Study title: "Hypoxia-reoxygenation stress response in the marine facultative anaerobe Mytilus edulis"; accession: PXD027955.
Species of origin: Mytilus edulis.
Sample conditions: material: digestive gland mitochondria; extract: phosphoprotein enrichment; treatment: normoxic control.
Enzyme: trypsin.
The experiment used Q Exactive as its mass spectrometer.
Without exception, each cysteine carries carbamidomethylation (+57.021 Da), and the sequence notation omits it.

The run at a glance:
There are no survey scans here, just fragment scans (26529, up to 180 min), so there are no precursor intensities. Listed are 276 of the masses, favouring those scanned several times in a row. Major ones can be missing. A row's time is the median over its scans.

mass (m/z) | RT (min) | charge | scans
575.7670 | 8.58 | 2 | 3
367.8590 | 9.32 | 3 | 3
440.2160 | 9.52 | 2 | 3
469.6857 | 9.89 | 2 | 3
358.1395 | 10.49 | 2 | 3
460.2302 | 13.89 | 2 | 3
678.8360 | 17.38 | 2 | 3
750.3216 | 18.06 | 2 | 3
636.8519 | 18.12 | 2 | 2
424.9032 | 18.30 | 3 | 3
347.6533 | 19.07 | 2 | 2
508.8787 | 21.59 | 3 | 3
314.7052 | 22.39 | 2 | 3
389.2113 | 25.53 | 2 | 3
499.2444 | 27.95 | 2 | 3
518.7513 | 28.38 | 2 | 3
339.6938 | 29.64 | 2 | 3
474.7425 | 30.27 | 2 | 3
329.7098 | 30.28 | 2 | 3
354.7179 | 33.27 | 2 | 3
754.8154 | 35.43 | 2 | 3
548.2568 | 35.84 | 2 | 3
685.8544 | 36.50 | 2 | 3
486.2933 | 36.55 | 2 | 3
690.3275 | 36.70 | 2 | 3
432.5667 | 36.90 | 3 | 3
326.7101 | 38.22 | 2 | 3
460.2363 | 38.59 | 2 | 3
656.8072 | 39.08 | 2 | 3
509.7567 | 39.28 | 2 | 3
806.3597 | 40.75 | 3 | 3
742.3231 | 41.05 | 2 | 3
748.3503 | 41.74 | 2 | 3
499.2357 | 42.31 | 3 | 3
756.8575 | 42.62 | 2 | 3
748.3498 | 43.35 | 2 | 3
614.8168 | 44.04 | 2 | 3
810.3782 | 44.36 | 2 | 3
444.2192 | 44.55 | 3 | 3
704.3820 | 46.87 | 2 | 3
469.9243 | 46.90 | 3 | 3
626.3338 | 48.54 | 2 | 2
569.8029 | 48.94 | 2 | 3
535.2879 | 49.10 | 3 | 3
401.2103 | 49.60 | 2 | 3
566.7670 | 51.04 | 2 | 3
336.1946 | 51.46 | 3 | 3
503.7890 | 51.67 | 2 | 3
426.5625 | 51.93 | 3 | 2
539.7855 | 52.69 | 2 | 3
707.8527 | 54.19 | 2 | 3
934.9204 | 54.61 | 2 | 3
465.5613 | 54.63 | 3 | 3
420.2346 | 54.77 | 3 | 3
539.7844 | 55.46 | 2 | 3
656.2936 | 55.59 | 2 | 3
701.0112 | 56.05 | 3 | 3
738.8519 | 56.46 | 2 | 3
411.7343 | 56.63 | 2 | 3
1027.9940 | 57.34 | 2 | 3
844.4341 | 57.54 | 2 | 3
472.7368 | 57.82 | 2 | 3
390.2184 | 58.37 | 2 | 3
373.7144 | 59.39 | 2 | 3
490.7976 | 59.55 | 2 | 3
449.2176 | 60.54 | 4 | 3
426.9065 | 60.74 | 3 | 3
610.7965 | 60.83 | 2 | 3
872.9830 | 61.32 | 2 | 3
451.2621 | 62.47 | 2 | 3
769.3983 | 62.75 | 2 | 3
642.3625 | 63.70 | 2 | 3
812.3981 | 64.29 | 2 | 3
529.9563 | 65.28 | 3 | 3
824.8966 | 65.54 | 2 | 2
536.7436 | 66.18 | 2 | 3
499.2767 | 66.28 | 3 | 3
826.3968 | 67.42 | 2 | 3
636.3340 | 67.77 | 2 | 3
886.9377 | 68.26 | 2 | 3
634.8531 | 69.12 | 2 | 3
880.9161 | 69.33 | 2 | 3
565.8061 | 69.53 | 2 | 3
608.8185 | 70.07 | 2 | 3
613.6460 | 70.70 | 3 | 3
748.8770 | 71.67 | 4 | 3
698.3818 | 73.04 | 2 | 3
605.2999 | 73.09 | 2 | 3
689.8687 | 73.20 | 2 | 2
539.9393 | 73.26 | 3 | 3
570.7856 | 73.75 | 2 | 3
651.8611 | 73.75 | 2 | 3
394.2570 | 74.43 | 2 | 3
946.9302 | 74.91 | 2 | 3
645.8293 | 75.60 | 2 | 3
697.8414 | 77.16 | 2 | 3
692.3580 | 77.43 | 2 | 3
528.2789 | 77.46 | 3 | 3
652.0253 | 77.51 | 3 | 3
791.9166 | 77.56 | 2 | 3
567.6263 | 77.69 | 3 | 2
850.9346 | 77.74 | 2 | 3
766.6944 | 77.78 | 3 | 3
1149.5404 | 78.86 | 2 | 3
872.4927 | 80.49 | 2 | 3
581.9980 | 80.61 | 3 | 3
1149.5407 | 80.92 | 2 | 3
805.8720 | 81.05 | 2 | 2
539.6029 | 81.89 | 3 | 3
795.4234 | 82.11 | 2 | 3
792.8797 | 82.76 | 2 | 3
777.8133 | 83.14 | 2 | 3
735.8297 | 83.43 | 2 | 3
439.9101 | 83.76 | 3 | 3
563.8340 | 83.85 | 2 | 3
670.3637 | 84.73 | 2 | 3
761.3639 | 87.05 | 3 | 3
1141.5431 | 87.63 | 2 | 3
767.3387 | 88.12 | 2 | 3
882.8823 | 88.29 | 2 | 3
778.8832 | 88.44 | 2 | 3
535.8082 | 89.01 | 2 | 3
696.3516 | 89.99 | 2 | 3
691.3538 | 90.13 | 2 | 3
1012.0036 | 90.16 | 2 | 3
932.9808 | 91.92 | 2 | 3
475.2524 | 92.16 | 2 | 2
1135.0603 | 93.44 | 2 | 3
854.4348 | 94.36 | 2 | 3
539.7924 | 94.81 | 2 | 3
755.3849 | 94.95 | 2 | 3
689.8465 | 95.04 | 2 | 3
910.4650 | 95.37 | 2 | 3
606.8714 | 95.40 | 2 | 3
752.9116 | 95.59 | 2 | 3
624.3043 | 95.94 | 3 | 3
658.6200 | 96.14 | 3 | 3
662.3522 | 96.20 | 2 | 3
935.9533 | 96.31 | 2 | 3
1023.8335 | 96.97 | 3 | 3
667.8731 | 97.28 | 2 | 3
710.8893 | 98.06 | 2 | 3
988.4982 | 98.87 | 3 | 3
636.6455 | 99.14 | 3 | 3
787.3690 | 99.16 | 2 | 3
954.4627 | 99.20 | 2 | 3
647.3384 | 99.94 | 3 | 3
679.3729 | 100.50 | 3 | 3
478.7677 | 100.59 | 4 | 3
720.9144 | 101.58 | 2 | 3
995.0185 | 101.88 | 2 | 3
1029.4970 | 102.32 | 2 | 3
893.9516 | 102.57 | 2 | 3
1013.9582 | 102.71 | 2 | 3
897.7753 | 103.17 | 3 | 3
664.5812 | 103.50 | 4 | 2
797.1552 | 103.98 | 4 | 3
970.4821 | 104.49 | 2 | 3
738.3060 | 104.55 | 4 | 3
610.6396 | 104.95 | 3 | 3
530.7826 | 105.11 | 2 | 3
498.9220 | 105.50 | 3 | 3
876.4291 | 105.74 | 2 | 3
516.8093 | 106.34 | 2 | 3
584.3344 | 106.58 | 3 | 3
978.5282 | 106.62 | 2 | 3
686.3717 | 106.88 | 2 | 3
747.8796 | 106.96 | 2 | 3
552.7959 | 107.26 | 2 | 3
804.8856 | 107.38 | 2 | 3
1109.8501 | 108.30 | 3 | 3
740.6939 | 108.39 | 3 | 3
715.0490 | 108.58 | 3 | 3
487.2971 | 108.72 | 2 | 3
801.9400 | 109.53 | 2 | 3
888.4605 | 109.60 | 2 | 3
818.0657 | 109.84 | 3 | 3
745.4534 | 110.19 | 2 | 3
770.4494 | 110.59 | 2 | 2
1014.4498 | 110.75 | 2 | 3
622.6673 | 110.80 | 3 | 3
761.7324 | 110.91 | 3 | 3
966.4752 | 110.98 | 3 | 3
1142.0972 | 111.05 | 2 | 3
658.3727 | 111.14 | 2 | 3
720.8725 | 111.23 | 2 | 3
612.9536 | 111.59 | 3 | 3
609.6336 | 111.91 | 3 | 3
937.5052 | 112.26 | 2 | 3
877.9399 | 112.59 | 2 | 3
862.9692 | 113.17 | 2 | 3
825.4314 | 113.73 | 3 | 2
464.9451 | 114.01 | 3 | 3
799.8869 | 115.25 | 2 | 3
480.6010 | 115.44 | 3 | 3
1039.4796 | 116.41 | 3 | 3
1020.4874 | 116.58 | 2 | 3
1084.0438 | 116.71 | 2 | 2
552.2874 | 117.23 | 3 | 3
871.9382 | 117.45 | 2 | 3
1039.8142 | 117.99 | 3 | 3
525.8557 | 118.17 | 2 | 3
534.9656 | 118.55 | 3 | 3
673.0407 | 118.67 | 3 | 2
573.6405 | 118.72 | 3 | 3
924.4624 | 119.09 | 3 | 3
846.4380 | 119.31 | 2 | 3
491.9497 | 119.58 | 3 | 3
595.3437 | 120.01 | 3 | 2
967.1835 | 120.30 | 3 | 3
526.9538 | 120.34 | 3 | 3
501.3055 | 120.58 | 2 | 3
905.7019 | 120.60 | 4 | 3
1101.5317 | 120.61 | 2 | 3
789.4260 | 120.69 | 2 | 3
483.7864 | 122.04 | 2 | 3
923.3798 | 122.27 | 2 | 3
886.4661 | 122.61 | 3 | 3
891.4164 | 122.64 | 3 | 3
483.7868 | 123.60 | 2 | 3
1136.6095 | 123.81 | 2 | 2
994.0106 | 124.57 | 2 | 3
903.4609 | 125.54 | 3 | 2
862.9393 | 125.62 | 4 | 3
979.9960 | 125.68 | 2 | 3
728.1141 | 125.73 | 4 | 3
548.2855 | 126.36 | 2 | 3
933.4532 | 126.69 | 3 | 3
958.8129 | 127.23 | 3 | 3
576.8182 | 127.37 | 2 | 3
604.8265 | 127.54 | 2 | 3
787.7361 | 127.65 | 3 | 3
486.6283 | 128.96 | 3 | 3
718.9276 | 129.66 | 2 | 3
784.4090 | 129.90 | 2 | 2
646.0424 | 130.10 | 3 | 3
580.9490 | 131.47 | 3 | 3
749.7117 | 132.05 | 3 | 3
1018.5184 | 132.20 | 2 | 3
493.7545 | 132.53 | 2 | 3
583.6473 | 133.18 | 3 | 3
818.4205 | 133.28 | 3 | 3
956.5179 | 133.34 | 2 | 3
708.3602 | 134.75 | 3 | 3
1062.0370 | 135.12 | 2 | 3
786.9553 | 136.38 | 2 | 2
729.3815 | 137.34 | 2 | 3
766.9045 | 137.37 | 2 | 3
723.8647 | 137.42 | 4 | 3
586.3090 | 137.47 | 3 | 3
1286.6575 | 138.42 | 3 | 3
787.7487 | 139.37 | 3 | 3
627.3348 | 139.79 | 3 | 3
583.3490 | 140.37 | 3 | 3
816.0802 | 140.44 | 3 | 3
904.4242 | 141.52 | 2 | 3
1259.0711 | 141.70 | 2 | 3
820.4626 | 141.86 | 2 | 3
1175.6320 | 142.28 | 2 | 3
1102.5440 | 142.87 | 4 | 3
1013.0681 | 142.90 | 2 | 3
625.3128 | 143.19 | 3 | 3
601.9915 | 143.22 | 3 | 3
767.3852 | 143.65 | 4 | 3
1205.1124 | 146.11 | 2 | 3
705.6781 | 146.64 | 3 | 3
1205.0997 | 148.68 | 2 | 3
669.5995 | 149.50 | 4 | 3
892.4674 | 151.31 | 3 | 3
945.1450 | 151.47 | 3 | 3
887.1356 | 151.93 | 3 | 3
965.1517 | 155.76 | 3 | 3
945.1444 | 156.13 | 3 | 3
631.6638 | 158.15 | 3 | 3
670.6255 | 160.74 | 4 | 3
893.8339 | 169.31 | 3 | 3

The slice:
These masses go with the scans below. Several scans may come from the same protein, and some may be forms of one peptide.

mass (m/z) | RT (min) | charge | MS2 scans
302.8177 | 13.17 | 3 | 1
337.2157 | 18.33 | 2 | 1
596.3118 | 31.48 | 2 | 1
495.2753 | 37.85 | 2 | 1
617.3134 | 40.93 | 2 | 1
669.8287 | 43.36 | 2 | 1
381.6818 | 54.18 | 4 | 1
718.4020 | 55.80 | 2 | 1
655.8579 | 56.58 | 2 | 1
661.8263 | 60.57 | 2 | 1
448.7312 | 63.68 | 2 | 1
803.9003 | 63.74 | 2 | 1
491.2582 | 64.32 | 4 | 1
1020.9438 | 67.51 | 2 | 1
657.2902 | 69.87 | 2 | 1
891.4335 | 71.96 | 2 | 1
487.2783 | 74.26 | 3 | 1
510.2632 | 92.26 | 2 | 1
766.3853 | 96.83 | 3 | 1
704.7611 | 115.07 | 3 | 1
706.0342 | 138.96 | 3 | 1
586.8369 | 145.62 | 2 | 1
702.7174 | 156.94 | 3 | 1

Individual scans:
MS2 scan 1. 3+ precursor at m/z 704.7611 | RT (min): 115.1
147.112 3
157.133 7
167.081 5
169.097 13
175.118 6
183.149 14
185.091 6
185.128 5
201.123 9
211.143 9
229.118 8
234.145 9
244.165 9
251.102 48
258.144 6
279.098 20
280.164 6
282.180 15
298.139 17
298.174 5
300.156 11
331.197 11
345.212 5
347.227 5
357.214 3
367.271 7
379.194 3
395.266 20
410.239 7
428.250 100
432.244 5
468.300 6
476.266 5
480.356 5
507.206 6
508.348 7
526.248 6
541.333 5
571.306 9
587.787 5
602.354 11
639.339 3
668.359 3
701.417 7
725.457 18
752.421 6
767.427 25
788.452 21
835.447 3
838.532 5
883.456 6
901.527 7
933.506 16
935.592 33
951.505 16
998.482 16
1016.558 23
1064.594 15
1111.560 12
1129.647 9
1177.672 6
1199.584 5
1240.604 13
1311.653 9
Ranked matches:
- AIEKEPVPSILPIALIPPSK (high, 99%)
Ions assigned: 147.112: y1, 234.145: y2, 331.197: y3, 428.250: y4, 541.333: y5, 725.457: y7, 838.532: y8, 935.592: y9, 468.300: y9++, 185.128: b2, 571.306: b5, 668.359: b6, 767.427: b7, 951.505: b9, 476.266: b9++, 1064.594: b10, 1177.672: b11, 410.239: y4-H2O, 933.506: b9-H2O, 157.133: a2, 167.081: internal PS-H2O, 183.149: internal LP-CO, 185.091: internal PS, 201.123: internal SI, 211.143: internal LP, 258.144: internal EK, 280.164: internal PSI-H2O, 282.180: internal PIA, 298.174: internal PSI, 395.266: internal LPIA, 508.348: internal PIALI
Probably co-isolated: DYIDISVAVSTPK (2+), giving 244.165: y2, 279.098: b2, 345.212: y3, 432.244: y4, 507.206: b4, 701.417: y7, 788.452: y8, 901.527: y9, 1016.558: y10, 1129.647: y11

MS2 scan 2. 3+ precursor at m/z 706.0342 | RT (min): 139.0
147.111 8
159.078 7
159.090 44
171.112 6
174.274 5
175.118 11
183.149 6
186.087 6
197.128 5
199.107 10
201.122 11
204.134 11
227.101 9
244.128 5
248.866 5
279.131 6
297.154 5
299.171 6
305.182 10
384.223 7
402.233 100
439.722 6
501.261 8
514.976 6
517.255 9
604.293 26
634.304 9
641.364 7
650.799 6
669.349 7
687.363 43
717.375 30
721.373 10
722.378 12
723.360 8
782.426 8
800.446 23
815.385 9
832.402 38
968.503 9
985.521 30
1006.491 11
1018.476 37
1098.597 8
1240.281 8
Ranked matches:
- SGLKDSVLGQIWDLSDPTGK (high, 99%)
Ions assigned: 147.111: y1, 204.134: y2, 305.182: y3, 402.233: y4, 517.255: y5, 604.293: y6, 717.375: y7, 832.402: y8, 1018.476: y9, 501.261: b5, 687.363: b7, 800.446: b8, 985.521: b10, 1098.597: b11, 384.223: y4-H2O, 815.385: y8-NH3, 669.349: b7-H2O, 782.426: b8-H2O, 968.503: b10-NH3, 171.112: internal GL, 186.087: internal GQ, 199.107: internal PT, 201.122: internal LS, 244.128: internal KD, 299.171: internal LGQ, 159.090: immonium W

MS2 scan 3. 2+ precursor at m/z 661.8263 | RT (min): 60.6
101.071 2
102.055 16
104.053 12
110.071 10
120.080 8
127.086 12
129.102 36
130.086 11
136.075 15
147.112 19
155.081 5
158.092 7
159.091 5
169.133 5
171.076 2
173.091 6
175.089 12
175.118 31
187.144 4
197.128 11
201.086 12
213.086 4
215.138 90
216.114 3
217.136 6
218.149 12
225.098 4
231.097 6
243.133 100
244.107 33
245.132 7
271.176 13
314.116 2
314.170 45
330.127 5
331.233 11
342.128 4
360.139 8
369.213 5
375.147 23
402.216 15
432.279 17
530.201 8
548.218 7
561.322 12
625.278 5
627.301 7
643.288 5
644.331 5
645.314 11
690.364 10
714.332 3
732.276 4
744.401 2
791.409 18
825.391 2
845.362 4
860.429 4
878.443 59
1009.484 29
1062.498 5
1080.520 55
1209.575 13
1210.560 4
Ranked matches:
- LEAMSTEETLAK (high, 99%)
Ions assigned: 147.112: y1, 218.149: y2, 331.233: y3, 432.279: y4, 561.322: y5, 690.364: y6, 791.409: y7, 878.443: y8, 1009.484: y9, 1080.520: y10, 243.133: b2, 314.170: b3, 129.102: y1-H2O, 130.086: y1-NH3, 860.429: y8-H2O, 215.138: a2, 173.091: internal EA-CO, 201.086: internal EA, 213.086: internal TE-H2O, 231.097: internal TE, 342.128: internal TEE-H2O, 360.139: internal TEE, 102.055: immonium E, 104.053: immonium M

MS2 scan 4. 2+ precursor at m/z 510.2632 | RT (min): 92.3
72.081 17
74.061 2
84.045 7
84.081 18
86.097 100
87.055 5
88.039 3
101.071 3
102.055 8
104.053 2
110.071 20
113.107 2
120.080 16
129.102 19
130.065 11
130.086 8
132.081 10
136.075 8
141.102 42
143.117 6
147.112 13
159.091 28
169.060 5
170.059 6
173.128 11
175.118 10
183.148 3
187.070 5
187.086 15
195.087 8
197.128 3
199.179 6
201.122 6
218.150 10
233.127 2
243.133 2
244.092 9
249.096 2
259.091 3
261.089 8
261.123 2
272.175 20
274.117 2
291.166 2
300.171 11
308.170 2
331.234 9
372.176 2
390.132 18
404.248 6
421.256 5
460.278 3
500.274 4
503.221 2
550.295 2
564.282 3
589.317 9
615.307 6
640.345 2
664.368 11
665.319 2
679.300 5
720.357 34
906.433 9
Ranked matches:
- LWMEELAK (high, 99%)
Ions assigned: 147.112: y1, 218.150: y2, 331.234: y3, 460.278: y4, 589.317: y5, 720.357: y6, 906.433: y7, 300.171: b2, 129.102: y1-H2O, 130.086: y1-NH3, 201.122: y2-NH3, 272.175: a2, 243.133: internal EL, 259.091: internal EE, 261.089: internal ME, 372.176: internal EEL, 390.132: internal MEE, 84.045: immonium E-H2O, 84.081: immonium K-NH3, 86.097: immonium L/I, 102.055: immonium E, 104.053: immonium M, 159.091: immonium W

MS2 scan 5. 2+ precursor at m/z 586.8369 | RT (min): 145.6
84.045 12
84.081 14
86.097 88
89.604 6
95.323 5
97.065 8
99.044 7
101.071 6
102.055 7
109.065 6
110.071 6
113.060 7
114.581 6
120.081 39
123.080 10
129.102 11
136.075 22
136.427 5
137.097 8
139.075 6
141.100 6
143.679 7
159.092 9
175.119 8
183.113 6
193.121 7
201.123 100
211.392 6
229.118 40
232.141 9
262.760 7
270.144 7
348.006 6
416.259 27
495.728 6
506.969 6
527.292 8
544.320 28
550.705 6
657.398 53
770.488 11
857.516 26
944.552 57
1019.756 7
Ranked matches:
- DLSSLLQALGR (high, 99%)
Ions assigned: 175.119: y1, 232.141: y2, 416.259: y4, 544.320: y5, 657.398: y6, 770.488: y7, 857.516: y8, 944.552: y9, 229.118: b2, 527.292: y5-NH3, 201.123: a2, 84.045: immonium Q-NH3, 86.097: immonium L/I, 101.071: immonium Q

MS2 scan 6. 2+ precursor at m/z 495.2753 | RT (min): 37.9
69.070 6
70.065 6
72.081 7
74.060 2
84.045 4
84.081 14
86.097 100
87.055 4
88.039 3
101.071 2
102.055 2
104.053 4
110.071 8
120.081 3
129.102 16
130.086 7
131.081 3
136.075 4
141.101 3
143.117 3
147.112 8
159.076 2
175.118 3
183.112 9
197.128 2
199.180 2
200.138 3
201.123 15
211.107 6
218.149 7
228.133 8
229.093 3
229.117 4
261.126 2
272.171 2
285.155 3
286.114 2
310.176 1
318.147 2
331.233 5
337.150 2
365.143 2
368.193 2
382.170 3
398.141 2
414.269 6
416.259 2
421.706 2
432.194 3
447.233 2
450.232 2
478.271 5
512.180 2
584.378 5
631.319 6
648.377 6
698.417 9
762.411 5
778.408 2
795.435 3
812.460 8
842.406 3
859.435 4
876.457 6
Ranked matches:
- INNGLM(+15.99)IAK (high, 99%)
Ions assigned: 147.112: y1, 218.149: y2, 331.233: y3, 478.271: y4, 648.377: y6, 762.411: y7, 876.457: y8, 228.133: b2, 129.102: y1-H2O, 130.086: y1-NH3, 201.123: y2-NH3, 414.269: y4-CH4SO, 584.378: y6-CH4SO, 698.417: y7-CH4SO, 812.460: y8-CH4SO, 859.435: y8-NH3, 211.107: b2-NH3, 382.170: b4-NH3, 200.138: a2, 229.093: internal NN, 261.126: internal LM(+15.99), 285.155: internal NGL, 286.114: internal NNG, 318.147: internal GLM(+15.99), 84.081: immonium K-NH3, 86.097: immonium L/I, 87.055: immonium N, 104.053: immonium M

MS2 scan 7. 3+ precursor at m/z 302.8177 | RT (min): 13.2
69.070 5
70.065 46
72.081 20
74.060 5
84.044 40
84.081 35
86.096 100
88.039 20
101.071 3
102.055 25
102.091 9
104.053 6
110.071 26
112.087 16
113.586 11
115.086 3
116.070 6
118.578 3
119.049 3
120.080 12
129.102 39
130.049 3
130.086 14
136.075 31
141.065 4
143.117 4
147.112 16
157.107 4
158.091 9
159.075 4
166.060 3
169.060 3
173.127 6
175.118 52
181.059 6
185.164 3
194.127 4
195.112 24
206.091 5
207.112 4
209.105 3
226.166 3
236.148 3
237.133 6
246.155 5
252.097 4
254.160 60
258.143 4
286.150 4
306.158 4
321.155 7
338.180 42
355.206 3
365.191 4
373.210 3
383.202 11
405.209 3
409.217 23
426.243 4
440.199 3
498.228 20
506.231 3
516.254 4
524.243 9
Ranked matches:
- RPEDAYR (high, 99%)
Ions assigned: 175.118: y1, 338.180: y2, 409.217: y3, 524.243: y4, 254.160: b2, 383.202: b3, 498.228: b4, 157.107: y1-H2O, 158.091: y1-NH3, 321.155: y2-NH3, 506.231: y4-H2O, 236.148: b2-H2O, 237.133: b2-NH3, 118.578: b2-H2O++, 365.191: b3-H2O, 226.166: a2, 355.206: a3, 70.065: immonium P, 84.044: immonium E-H2O, 88.039: immonium D, 102.055: immonium E, 112.087: immonium R-NH3, 136.075: immonium Y

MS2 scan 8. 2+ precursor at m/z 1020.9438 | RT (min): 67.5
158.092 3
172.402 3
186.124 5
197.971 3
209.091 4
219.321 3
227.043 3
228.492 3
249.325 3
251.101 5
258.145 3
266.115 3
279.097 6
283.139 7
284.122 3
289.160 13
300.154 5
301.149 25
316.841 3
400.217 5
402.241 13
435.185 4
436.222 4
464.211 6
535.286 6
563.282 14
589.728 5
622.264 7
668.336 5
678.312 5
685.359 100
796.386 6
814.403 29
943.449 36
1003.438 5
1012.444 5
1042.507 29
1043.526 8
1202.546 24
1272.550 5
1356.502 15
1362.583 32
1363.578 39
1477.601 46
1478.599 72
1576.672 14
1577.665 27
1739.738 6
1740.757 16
Ranked matches:
- GKDYVDCCVEEPGELGGR isolated at M+1 (high, 99%)
Ions assigned: 289.160: y3, 402.241: y4, 685.359: y7, 814.403: y8, 943.449: y9, 1042.507: y10, 1202.546: y11, 1362.583: y12, 1477.601: y13, 1576.672: y14, 1739.738: y15, 186.124: b2, 301.149: b3, 464.211: b4, 563.282: b5, 678.312: b6, 158.092: y1-NH3, 668.336: y7-NH3, 796.386: y8-H2O, 283.139: b3-H2O, 284.122: b3-NH3, 535.286: a5, 251.101: internal DY-CO, 279.097: internal DY, 300.154: internal GEL, 1363.578: y12 13C, 1478.599: y13 13C, 1577.665: y14 13C, 1740.757: y15 13C

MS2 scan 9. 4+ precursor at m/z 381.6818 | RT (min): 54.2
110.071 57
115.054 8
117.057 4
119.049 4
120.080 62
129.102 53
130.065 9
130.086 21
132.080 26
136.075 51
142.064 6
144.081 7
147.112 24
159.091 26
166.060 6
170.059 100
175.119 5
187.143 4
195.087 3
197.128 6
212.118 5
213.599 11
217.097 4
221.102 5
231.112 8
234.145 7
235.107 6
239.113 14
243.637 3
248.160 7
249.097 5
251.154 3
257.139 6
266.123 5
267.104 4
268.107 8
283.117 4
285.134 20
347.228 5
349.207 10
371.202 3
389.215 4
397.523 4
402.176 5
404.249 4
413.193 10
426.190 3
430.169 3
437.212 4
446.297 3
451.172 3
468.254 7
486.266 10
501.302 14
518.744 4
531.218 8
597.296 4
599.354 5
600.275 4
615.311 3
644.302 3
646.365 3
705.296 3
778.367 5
Ranked matches:
- WFHQFYEHTTK (high, 99%)
Ions assigned: 147.112: y1, 248.160: y2, 349.207: y3, 486.266: y4, 243.637: y4++, 615.311: y5, 778.367: y6, 397.523: y9+++, 426.190: b9+++, 129.102: y1-H2O, 130.086: y1-NH3, 468.254: y4-H2O, 597.296: y5-H2O, 518.744: y8-NH3++, 221.102: internal HT-H2O, 239.113: internal HT, 257.139: internal FH-CO, 266.123: internal HQ, 285.134: internal FH, 413.193: internal FHQ, 430.169: internal YEH, 531.218: internal YEHT, 110.071: immonium H, 120.080: immonium F, 136.075: immonium Y, 159.091: immonium W

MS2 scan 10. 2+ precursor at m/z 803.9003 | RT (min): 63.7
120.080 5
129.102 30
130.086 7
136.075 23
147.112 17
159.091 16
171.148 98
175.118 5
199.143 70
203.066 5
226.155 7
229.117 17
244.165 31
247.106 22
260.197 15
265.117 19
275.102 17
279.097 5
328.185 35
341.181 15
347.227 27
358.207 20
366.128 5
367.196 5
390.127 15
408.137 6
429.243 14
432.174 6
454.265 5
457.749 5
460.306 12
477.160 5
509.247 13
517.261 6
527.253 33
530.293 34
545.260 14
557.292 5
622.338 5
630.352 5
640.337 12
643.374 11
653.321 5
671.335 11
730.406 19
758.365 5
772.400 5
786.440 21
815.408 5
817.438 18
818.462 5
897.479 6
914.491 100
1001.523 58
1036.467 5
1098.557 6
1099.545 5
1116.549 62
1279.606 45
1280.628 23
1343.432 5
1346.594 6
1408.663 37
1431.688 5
Ranked matches:
- VVEYDSPSSLTANPK (high, 99%)
Ions assigned: 147.112: y1, 244.165: y2, 358.207: y3, 429.243: y4, 530.293: y5, 643.374: y6, 730.406: y7, 817.438: y8, 914.491: y9, 457.749: y9++, 1001.523: y10, 1116.549: y11, 1279.606: y12, 1408.663: y13, 199.143: b2, 328.185: b3, 129.102: y1-H2O, 130.086: y1-NH3, 226.155: y2-H2O, 341.181: y3-NH3, 1346.594: b13-NH3, 171.148: a2, 203.066: internal DS, 229.117: internal VE, 279.097: internal YD, 366.128: internal YDS, 390.127: internal EYD-H2O, 408.137: internal EYD, 557.292: internal PSSLTA, 136.075: immonium Y

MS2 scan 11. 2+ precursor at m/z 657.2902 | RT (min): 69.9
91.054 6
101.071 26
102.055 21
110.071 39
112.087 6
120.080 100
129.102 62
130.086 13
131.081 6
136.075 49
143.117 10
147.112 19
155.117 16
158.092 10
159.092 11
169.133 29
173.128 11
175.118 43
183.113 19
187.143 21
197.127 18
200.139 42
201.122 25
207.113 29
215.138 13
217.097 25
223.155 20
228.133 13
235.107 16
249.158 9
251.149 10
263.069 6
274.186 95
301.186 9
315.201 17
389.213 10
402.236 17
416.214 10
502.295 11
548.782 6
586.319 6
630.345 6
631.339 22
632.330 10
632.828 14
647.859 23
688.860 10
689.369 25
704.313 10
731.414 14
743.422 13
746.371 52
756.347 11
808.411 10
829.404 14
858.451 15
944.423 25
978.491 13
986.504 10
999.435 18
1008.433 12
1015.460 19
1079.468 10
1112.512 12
Ranked matches:
- FSADM(+15.99)DEIDVR (high, 99%)
Ions assigned: 175.118: y1, 274.186: y2, 389.213: y3, 502.295: y4, 631.339: y5, 746.371: y6, 1008.433: y8, 1079.468: y9, 235.107: b2, 158.092: y1-NH3, 829.404: y7-CH4SO, 944.423: y8-CH4SO, 1015.460: y9-CH4SO, 217.097: b2-H2O, 207.113: a2, 102.055: immonium E, 112.087: immonium R-NH3, 120.080: immonium F

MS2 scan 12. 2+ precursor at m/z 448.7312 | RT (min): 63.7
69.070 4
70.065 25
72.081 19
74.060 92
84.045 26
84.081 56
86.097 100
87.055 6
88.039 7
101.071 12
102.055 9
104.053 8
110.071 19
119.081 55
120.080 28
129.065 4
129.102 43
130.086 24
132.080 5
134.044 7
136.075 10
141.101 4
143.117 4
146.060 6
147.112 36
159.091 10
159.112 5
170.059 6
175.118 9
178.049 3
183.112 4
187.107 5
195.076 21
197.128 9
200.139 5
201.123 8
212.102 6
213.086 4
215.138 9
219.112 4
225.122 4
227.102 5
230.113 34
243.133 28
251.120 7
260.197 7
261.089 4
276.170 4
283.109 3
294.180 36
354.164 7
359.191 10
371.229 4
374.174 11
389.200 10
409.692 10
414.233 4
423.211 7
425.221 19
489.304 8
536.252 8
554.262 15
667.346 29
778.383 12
Ranked matches:
- TQLEMFK (high, 99%)
Ions assigned: 147.112: y1, 294.180: y2, 425.221: y3, 554.262: y4, 667.346: y5, 230.113: b2, 129.102: y1-H2O, 130.086: y1-NH3, 276.170: y2-H2O, 536.252: y4-H2O, 778.383: y6-NH3, 389.200: y6-H2O++, 212.102: b2-H2O, 213.086: b2-NH3, 74.060: a1, 215.138: internal LE-CO, 225.122: internal LE-H2O, 243.133: internal LE, 261.089: internal EM, 374.174: internal LEM, 84.045: immonium E-H2O, 84.081: immonium K-NH3, 86.097: immonium L/I, 101.071: immonium Q, 102.055: immonium E, 104.053: immonium M, 120.080: immonium F

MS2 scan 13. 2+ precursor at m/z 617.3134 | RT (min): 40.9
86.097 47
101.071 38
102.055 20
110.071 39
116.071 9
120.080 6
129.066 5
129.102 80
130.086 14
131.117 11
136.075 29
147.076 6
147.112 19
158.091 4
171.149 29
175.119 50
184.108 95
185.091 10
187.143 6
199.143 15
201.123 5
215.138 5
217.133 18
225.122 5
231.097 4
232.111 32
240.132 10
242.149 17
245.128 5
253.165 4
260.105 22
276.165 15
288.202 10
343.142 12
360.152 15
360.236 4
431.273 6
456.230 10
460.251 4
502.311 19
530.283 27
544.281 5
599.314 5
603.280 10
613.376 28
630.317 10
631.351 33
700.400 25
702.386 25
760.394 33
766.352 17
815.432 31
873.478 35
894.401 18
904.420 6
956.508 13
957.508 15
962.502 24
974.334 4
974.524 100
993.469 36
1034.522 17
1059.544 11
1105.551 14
Ranked matches:
- SSPFDSPGVGKR (high, 99%)
Ions assigned: 175.119: y1, 360.236: y3, 613.376: y6, 700.400: y7, 815.432: y8, 962.502: y9, 1059.544: y10, 530.283: y10++, 158.091: y1-NH3, 147.076: a2, 120.080: immonium F

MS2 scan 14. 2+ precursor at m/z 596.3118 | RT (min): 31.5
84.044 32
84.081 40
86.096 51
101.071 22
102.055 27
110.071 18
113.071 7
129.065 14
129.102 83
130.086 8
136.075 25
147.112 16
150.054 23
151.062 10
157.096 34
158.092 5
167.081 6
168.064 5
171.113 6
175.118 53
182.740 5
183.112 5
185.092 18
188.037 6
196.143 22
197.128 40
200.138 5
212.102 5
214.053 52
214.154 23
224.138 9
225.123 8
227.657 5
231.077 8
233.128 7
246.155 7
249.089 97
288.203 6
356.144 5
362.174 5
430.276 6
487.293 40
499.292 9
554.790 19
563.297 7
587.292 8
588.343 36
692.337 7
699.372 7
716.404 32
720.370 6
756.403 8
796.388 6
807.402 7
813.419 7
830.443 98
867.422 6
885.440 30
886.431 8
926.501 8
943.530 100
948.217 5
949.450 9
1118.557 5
Ranked matches:
- TM(+15.99)INQTGAIAR (high, 99%)
Ions assigned: 175.118: y1, 246.155: y2, 430.276: y4, 487.293: y5, 588.343: y6, 716.404: y7, 830.443: y8, 943.530: y9, 249.089: b2, 362.174: b3, 158.092: y1-NH3, 699.372: y7-NH3, 813.419: y8-NH3, 926.501: y9-NH3, 185.092: b2-CH4SO, 231.077: b2-H2O, 129.065: internal GA, 84.044: immonium Q-NH3, 86.096: immonium L/I, 101.071: immonium Q

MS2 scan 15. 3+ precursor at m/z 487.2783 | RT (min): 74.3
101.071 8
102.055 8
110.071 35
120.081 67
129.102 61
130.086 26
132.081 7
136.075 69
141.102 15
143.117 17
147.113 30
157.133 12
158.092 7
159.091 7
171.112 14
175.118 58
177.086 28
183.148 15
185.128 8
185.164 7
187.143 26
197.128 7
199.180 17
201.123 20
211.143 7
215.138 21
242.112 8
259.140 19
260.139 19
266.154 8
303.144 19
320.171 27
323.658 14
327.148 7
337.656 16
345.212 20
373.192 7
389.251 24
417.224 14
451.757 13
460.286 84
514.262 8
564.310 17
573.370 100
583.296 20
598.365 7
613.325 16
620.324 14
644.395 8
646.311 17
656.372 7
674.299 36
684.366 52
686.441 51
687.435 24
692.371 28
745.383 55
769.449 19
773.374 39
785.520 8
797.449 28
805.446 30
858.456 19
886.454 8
Ranked matches:
- YRPPCVIIAITR isolated at M+1 (high, 99%)
Ions assigned: 175.118: y1, 389.251: y3, 460.286: y4, 573.370: y5, 785.520: y7, 320.171: b2, 417.224: b3, 674.299: b5, 337.656: b5++, 773.374: b6, 886.454: b7, 158.092: y1-NH3, 259.140: y2-NH3, 303.144: b2-NH3, 646.311: a5, 745.383: a6, 373.192: internal CVI, 136.075: immonium Y

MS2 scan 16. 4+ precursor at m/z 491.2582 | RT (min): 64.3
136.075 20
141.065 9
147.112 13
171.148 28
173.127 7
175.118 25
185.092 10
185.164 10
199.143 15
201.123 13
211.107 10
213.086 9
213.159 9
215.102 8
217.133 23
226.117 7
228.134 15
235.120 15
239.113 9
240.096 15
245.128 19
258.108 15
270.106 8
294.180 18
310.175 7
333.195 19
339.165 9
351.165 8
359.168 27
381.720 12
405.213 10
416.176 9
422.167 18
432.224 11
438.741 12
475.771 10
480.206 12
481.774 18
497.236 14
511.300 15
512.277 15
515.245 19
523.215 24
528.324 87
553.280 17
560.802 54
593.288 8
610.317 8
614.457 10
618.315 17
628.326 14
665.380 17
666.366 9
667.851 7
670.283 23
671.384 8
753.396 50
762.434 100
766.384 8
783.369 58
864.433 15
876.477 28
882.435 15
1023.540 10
Ranked matches:
- GTEQVIVDPFNPHPQKR (high, 99%)
Ions assigned: 175.118: y1, 528.324: y4, 665.380: y5, 333.195: y5++, 762.434: y6, 381.720: y6++, 876.477: y7, 438.741: y7++, 1023.540: y8, 512.277: y8++, 560.802: y9++, 618.315: y10++, 667.851: y11++, 416.176: b4, 515.245: b5, 628.326: b6, 766.384: b14++, 511.300: y4-NH3, 141.065: b2-H2O, 270.106: b3-H2O, 497.236: b5-H2O, 610.317: b6-H2O, 185.092: internal DP-CO, 185.164: internal VI-CO, 213.086: internal DP, 213.159: internal VI, 215.102: internal VD, 217.133: internal PF-CO, 226.117: internal PQ, 228.134: internal QV, 235.120: internal PH, 240.096: internal EQ-H2O, 245.128: internal PF, 258.108: internal EQ, 359.168: internal PFN

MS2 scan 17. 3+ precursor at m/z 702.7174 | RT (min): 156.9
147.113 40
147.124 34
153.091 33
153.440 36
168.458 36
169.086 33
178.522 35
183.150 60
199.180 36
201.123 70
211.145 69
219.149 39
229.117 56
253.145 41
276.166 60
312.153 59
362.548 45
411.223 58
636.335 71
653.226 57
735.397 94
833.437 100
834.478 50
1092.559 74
Ranked matches:
- EVTVYLPLVEEVVNDFIK (fairly high, 90%)
Ions assigned: 147.113: y1, 636.335: y5, 735.397: y6, 834.478: y7, 1092.559: y9, 229.117: b2, 312.153: b3-H2O, 411.223: b4-H2O, 201.123: a2, 183.150: internal LP-CO, 211.145: internal LP

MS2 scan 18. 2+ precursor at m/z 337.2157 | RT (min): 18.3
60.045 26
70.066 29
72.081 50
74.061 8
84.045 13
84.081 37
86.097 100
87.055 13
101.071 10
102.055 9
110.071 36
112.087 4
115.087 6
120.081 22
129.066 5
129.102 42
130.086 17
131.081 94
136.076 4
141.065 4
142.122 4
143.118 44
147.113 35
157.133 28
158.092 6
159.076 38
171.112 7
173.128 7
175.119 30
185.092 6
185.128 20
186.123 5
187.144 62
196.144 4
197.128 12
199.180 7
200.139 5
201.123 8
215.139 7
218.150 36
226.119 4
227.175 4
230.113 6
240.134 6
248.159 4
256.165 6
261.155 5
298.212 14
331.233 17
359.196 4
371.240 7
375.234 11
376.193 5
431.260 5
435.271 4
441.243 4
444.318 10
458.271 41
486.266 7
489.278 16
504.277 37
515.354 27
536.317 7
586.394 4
Ranked matches:
- SAALIAK (high, 99%)
Ions assigned: 147.113: y1, 218.150: y2, 331.233: y3, 444.318: y4, 515.354: y5, 586.394: y6, 159.076: b2, 230.113: b3, 129.102: y1-H2O, 130.086: y1-NH3, 200.139: y2-H2O, 201.123: y2-NH3, 141.065: b2-H2O, 60.045: a1, 131.081: a2, 256.165: internal AAL, 298.212: internal ALI, 84.081: immonium K-NH3, 86.097: immonium L/I

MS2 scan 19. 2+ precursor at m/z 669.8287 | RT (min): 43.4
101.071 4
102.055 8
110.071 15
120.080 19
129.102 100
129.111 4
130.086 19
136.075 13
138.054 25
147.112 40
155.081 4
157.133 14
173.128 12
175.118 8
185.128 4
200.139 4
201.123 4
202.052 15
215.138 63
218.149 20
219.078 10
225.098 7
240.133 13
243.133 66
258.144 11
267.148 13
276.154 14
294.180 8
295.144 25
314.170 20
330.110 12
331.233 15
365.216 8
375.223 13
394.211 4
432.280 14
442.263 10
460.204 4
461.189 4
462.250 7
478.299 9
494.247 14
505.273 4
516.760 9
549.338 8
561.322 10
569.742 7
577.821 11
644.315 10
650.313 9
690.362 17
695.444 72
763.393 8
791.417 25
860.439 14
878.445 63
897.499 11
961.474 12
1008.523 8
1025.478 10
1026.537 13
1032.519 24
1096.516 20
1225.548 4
Compared with scan 3, this peptide measures about 16.00 Da heavier. Shared peaks include scan 3's y1, y2, y3, y4, y5, y6, y7 and y8. Shifted by that mass: that scan's y9 to 1025.478, y10 to 1096.516.
Ranked matches:
- LEAM(+15.99)STEETLAK (high, 99%)
Ions assigned: 147.112: y1, 218.149: y2, 331.233: y3, 432.280: y4, 561.322: y5, 690.362: y6, 791.417: y7, 878.445: y8, 1025.478: y9, 1096.516: y10, 1225.548: y11, 243.133: b2, 314.170: b3, 129.102: y1-H2O, 130.086: y1-NH3, 200.139: y2-H2O, 201.123: y2-NH3, 860.439: y8-H2O, 961.474: y9-CH4SO, 1032.519: y10-CH4SO, 215.138: a2, 461.189: internal TEET, 102.055: immonium E

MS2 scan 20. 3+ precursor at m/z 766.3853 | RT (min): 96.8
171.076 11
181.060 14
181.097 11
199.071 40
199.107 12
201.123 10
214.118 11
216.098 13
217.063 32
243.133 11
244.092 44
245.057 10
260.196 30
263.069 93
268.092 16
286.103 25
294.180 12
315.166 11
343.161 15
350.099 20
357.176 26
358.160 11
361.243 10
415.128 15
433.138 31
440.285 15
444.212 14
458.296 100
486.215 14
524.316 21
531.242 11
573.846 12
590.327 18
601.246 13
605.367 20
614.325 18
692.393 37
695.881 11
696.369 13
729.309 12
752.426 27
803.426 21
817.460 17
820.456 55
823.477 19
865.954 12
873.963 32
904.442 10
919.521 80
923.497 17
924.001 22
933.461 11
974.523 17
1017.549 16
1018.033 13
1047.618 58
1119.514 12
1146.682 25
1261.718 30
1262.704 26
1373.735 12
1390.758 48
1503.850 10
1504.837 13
Ranked matches: unidentified

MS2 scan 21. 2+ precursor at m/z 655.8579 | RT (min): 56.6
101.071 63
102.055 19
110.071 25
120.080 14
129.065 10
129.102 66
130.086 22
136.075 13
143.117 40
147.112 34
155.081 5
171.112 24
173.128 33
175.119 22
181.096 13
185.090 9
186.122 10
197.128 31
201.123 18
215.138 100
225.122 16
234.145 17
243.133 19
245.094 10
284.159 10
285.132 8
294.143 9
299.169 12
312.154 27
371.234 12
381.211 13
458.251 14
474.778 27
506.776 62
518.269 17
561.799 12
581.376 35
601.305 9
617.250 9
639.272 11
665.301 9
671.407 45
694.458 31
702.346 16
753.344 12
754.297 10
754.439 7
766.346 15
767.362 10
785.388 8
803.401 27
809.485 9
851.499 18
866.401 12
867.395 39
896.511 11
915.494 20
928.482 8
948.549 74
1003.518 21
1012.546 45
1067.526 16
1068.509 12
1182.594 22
Ranked matches:
- KGDNSDIPLPVR (fairly high, 90%)
Ions assigned: 175.119: y1, 371.234: y3, 581.376: y5, 694.458: y6, 809.485: y7, 896.511: y8, 1182.594: y11, 186.122: b2, 617.250: b6
Probably co-isolated: ELSLTTM(+15.99)HFSK (2+), giving 147.112: y1, 234.145: y2, 243.133: b2, 381.211: y3, 518.269: y4, 665.301: y5, 867.395: y7

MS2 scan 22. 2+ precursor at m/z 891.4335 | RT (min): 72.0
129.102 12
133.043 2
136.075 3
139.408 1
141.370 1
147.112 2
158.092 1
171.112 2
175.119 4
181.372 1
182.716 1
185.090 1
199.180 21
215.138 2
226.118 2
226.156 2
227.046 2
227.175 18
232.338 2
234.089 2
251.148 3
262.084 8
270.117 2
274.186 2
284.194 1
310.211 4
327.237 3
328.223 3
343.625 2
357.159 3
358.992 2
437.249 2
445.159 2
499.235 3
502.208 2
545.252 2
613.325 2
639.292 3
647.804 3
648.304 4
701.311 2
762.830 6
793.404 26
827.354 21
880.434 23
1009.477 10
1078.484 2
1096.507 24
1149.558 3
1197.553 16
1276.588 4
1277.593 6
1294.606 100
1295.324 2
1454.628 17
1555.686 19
Ranked matches:
- IITCPTSESPQMYVR (high, 99%)
Ions assigned: 175.119: y1, 274.186: y2, 437.249: y3, 793.404: y6, 880.434: y7, 1009.477: y8, 1096.507: y9, 1197.553: y10, 1294.606: y11, 647.804: y11++, 1454.628: y12, 1555.686: y13, 227.175: b2, 328.223: b3, 158.092: y1-NH3, 1276.588: y11-H2O, 639.292: y11-NH3++, 310.211: b3-H2O, 199.180: a2, 185.090: internal SP, 215.138: internal IT, 226.118: internal PQ, 234.089: internal TC-CO, 262.084: internal TC, 357.159: internal PQM, 133.043: immonium C(cam), 136.075: immonium Y, 648.304: y11++ 13C

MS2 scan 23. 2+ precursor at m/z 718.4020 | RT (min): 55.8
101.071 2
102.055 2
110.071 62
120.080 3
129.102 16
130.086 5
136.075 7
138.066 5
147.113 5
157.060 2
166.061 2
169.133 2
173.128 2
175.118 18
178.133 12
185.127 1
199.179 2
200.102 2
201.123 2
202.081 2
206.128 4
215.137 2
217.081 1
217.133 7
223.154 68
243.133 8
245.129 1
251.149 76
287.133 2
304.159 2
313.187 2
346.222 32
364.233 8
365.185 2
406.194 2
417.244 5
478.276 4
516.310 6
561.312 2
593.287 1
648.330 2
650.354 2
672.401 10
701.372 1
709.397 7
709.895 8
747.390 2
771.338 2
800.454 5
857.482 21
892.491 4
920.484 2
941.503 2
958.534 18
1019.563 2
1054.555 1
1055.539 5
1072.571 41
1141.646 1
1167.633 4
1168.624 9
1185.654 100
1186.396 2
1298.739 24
Ranked matches:
- HLLNTGQGVVIER (high, 99%)
Ions assigned: 175.118: y1, 304.159: y2, 417.244: y3, 516.310: y4, 672.401: y6, 800.454: y7, 857.482: y8, 958.534: y9, 1072.571: y10, 1185.654: y11, 1298.739: y12, 251.149: b2, 364.233: b3, 478.276: b4, 920.484: b9, 1019.563: b10, 287.133: y2-NH3, 941.503: y9-NH3, 1054.555: y10-H2O, 1055.539: y10-NH3, 1168.624: y11-NH3, 346.222: b3-H2O, 561.312: b5-H2O, 223.154: a2, 892.491: a9, 709.397: precursor-H2O++, 709.895: precursor-NH3++, 215.137: internal IE-CO, 243.133: internal IE, 101.071: immonium Q, 102.055: immonium E, 110.071: immonium H

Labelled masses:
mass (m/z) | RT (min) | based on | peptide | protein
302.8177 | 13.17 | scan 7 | RPEDAYR | Cyclin-Y,Cyclin-Y-like protein 1,Cyclin-Y-like protein 1-B,Cyclin-Y-like protein 2,Cyclin-Y-like protein 1-A,Putative cyclin-Y-like protein 3 (A0A8S3TRR8)
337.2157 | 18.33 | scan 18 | SAALIAK | Pyruvate kinase (A0A8S3VRA1)
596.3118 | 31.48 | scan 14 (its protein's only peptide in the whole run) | TM(+15.99)INQTGAIAR | HPGDS (A0A8S3SCN4) (rests on one peptide)
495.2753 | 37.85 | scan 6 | INNGLM(+15.99)IAK | Pyruvate kinase (A0A8S3VRA1)
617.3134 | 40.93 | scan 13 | SSPFDSPGVGKR | E3 ubiquitin-protein ligase CBL (A0A8S3QJ78)
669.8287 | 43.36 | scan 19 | LEAM(+15.99)STEETLAK | Cyclin-Y,Cyclin-Y-like protein 1,Cyclin-Y-like protein 1-B,Cyclin-Y-like protein 2,Cyclin-Y-like protein 1-A,Putative cyclin-Y-like protein 3 (A0A8S3TRR8)
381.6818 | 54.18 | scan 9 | WFHQFYEHTTK | NDUFA10 (A0A8S3PP27)
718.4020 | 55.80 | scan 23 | HLLNTGQGVVIER | NDUFA10 (A0A8S3PP27)
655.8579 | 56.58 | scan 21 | KGDNSDIPLPVR | E3 ubiquitin-protein ligase CBL (A0A8S3QJ78)
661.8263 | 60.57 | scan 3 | LEAMSTEETLAK | Cyclin-Y,Cyclin-Y-like protein 1,Cyclin-Y-like protein 1-B,Cyclin-Y-like protein 2,Cyclin-Y-like protein 1-A,Putative cyclin-Y-like protein 3 (A0A8S3TRR8)
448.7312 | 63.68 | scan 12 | TQLEMFK | NDUFA10 (A0A8S3PP27)
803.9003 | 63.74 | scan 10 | VVEYDSPSSLTANPK | ATP-binding cassette sub-family C member 5 (A0A8S3RPR9)
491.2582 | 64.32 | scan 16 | GTEQVIVDPFNPHPQKR | E3 ubiquitin-protein ligase CBL (A0A8S3QJ78)
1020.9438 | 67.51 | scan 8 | GKDYVDCCVEEPGELGGR isolated at M+1 | Pyruvate kinase (A0A8S3VRA1)
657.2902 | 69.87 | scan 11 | FSADM(+15.99)DEIDVR | ATP-binding cassette sub-family C member 5 (A0A8S3RPR9)
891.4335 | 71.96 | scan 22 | IITCPTSESPQMYVR | Pyruvate kinase (A0A8S3VRA1)
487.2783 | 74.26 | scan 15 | YRPPCVIIAITR isolated at M+1 | Pyruvate kinase (A0A8S3VRA1)
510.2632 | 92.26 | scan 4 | LWMEELAK | ATP-binding cassette sub-family C member 5 (A0A8S3RPR9)
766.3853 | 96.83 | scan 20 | unknown | -
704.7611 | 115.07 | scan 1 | AIEKEPVPSILPIALIPPSK | EPS15 (A0A8S3PZB6)
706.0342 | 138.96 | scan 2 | SGLKDSVLGQIWDLSDPTGK | EPS15 (A0A8S3PZB6)
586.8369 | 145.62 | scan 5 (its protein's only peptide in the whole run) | DLSSLLQALGR | Exportin-6,Exportin-6-A,Exportin-6-B (A0A8S3SXM0) (rests on one peptide)
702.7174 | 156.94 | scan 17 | EVTVYLPLVEEVVNDFIK | CYP49A (A0A8S3QHD5)

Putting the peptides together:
- Scans 1 and 2: 2 peptides of EPS15 (MEDL_4772, A0A8S3PZB6). These scans cover residues 45-64 and 196-215 of its 813 residues.
- Scans 3, 7 and 19: 2 peptides of Cyclin-Y,Cyclin-Y-like protein 1,Cyclin-Y-like protein 1-B,Cyclin-Y-like protein 2,Cyclin-Y-like protein 1-A,Putative cyclin-Y-like protein 3 (MEDL_48737, A0A8S3TRR8). These scans cover residues 17-23 and 322-333 of its 360 residues.
- Scans 4, 10 and 11: 3 peptides of ATP-binding cassette sub-family C member 5 (MEDL_24321, A0A8S3RPR9). These scans cover residues 1400-1407, 2244-2254 and 2575-2589 of its 2606 residues.
- Scans 6, 8, 15, 18 and 22: 5 peptides of Pyruvate kinase (MEDL_68275, A0A8S3VRA1). These scans cover residues 174-191, 423-441, 476-484 and 513-527 of its 548 residues.
- Scans 9, 12 and 23: 3 peptides of NDUFA10 (MEDL_625, A0A8S3PP27). These scans cover residues 64-74, 159-165 and 177-189 of its 336 residues.
- Scans 13, 16 and 21: 3 peptides of E3 ubiquitin-protein ligase CBL (MEDL_9530, A0A8S3QJ78). These scans cover residues 209-225, 289-300 and 455-466 of its 528 residues.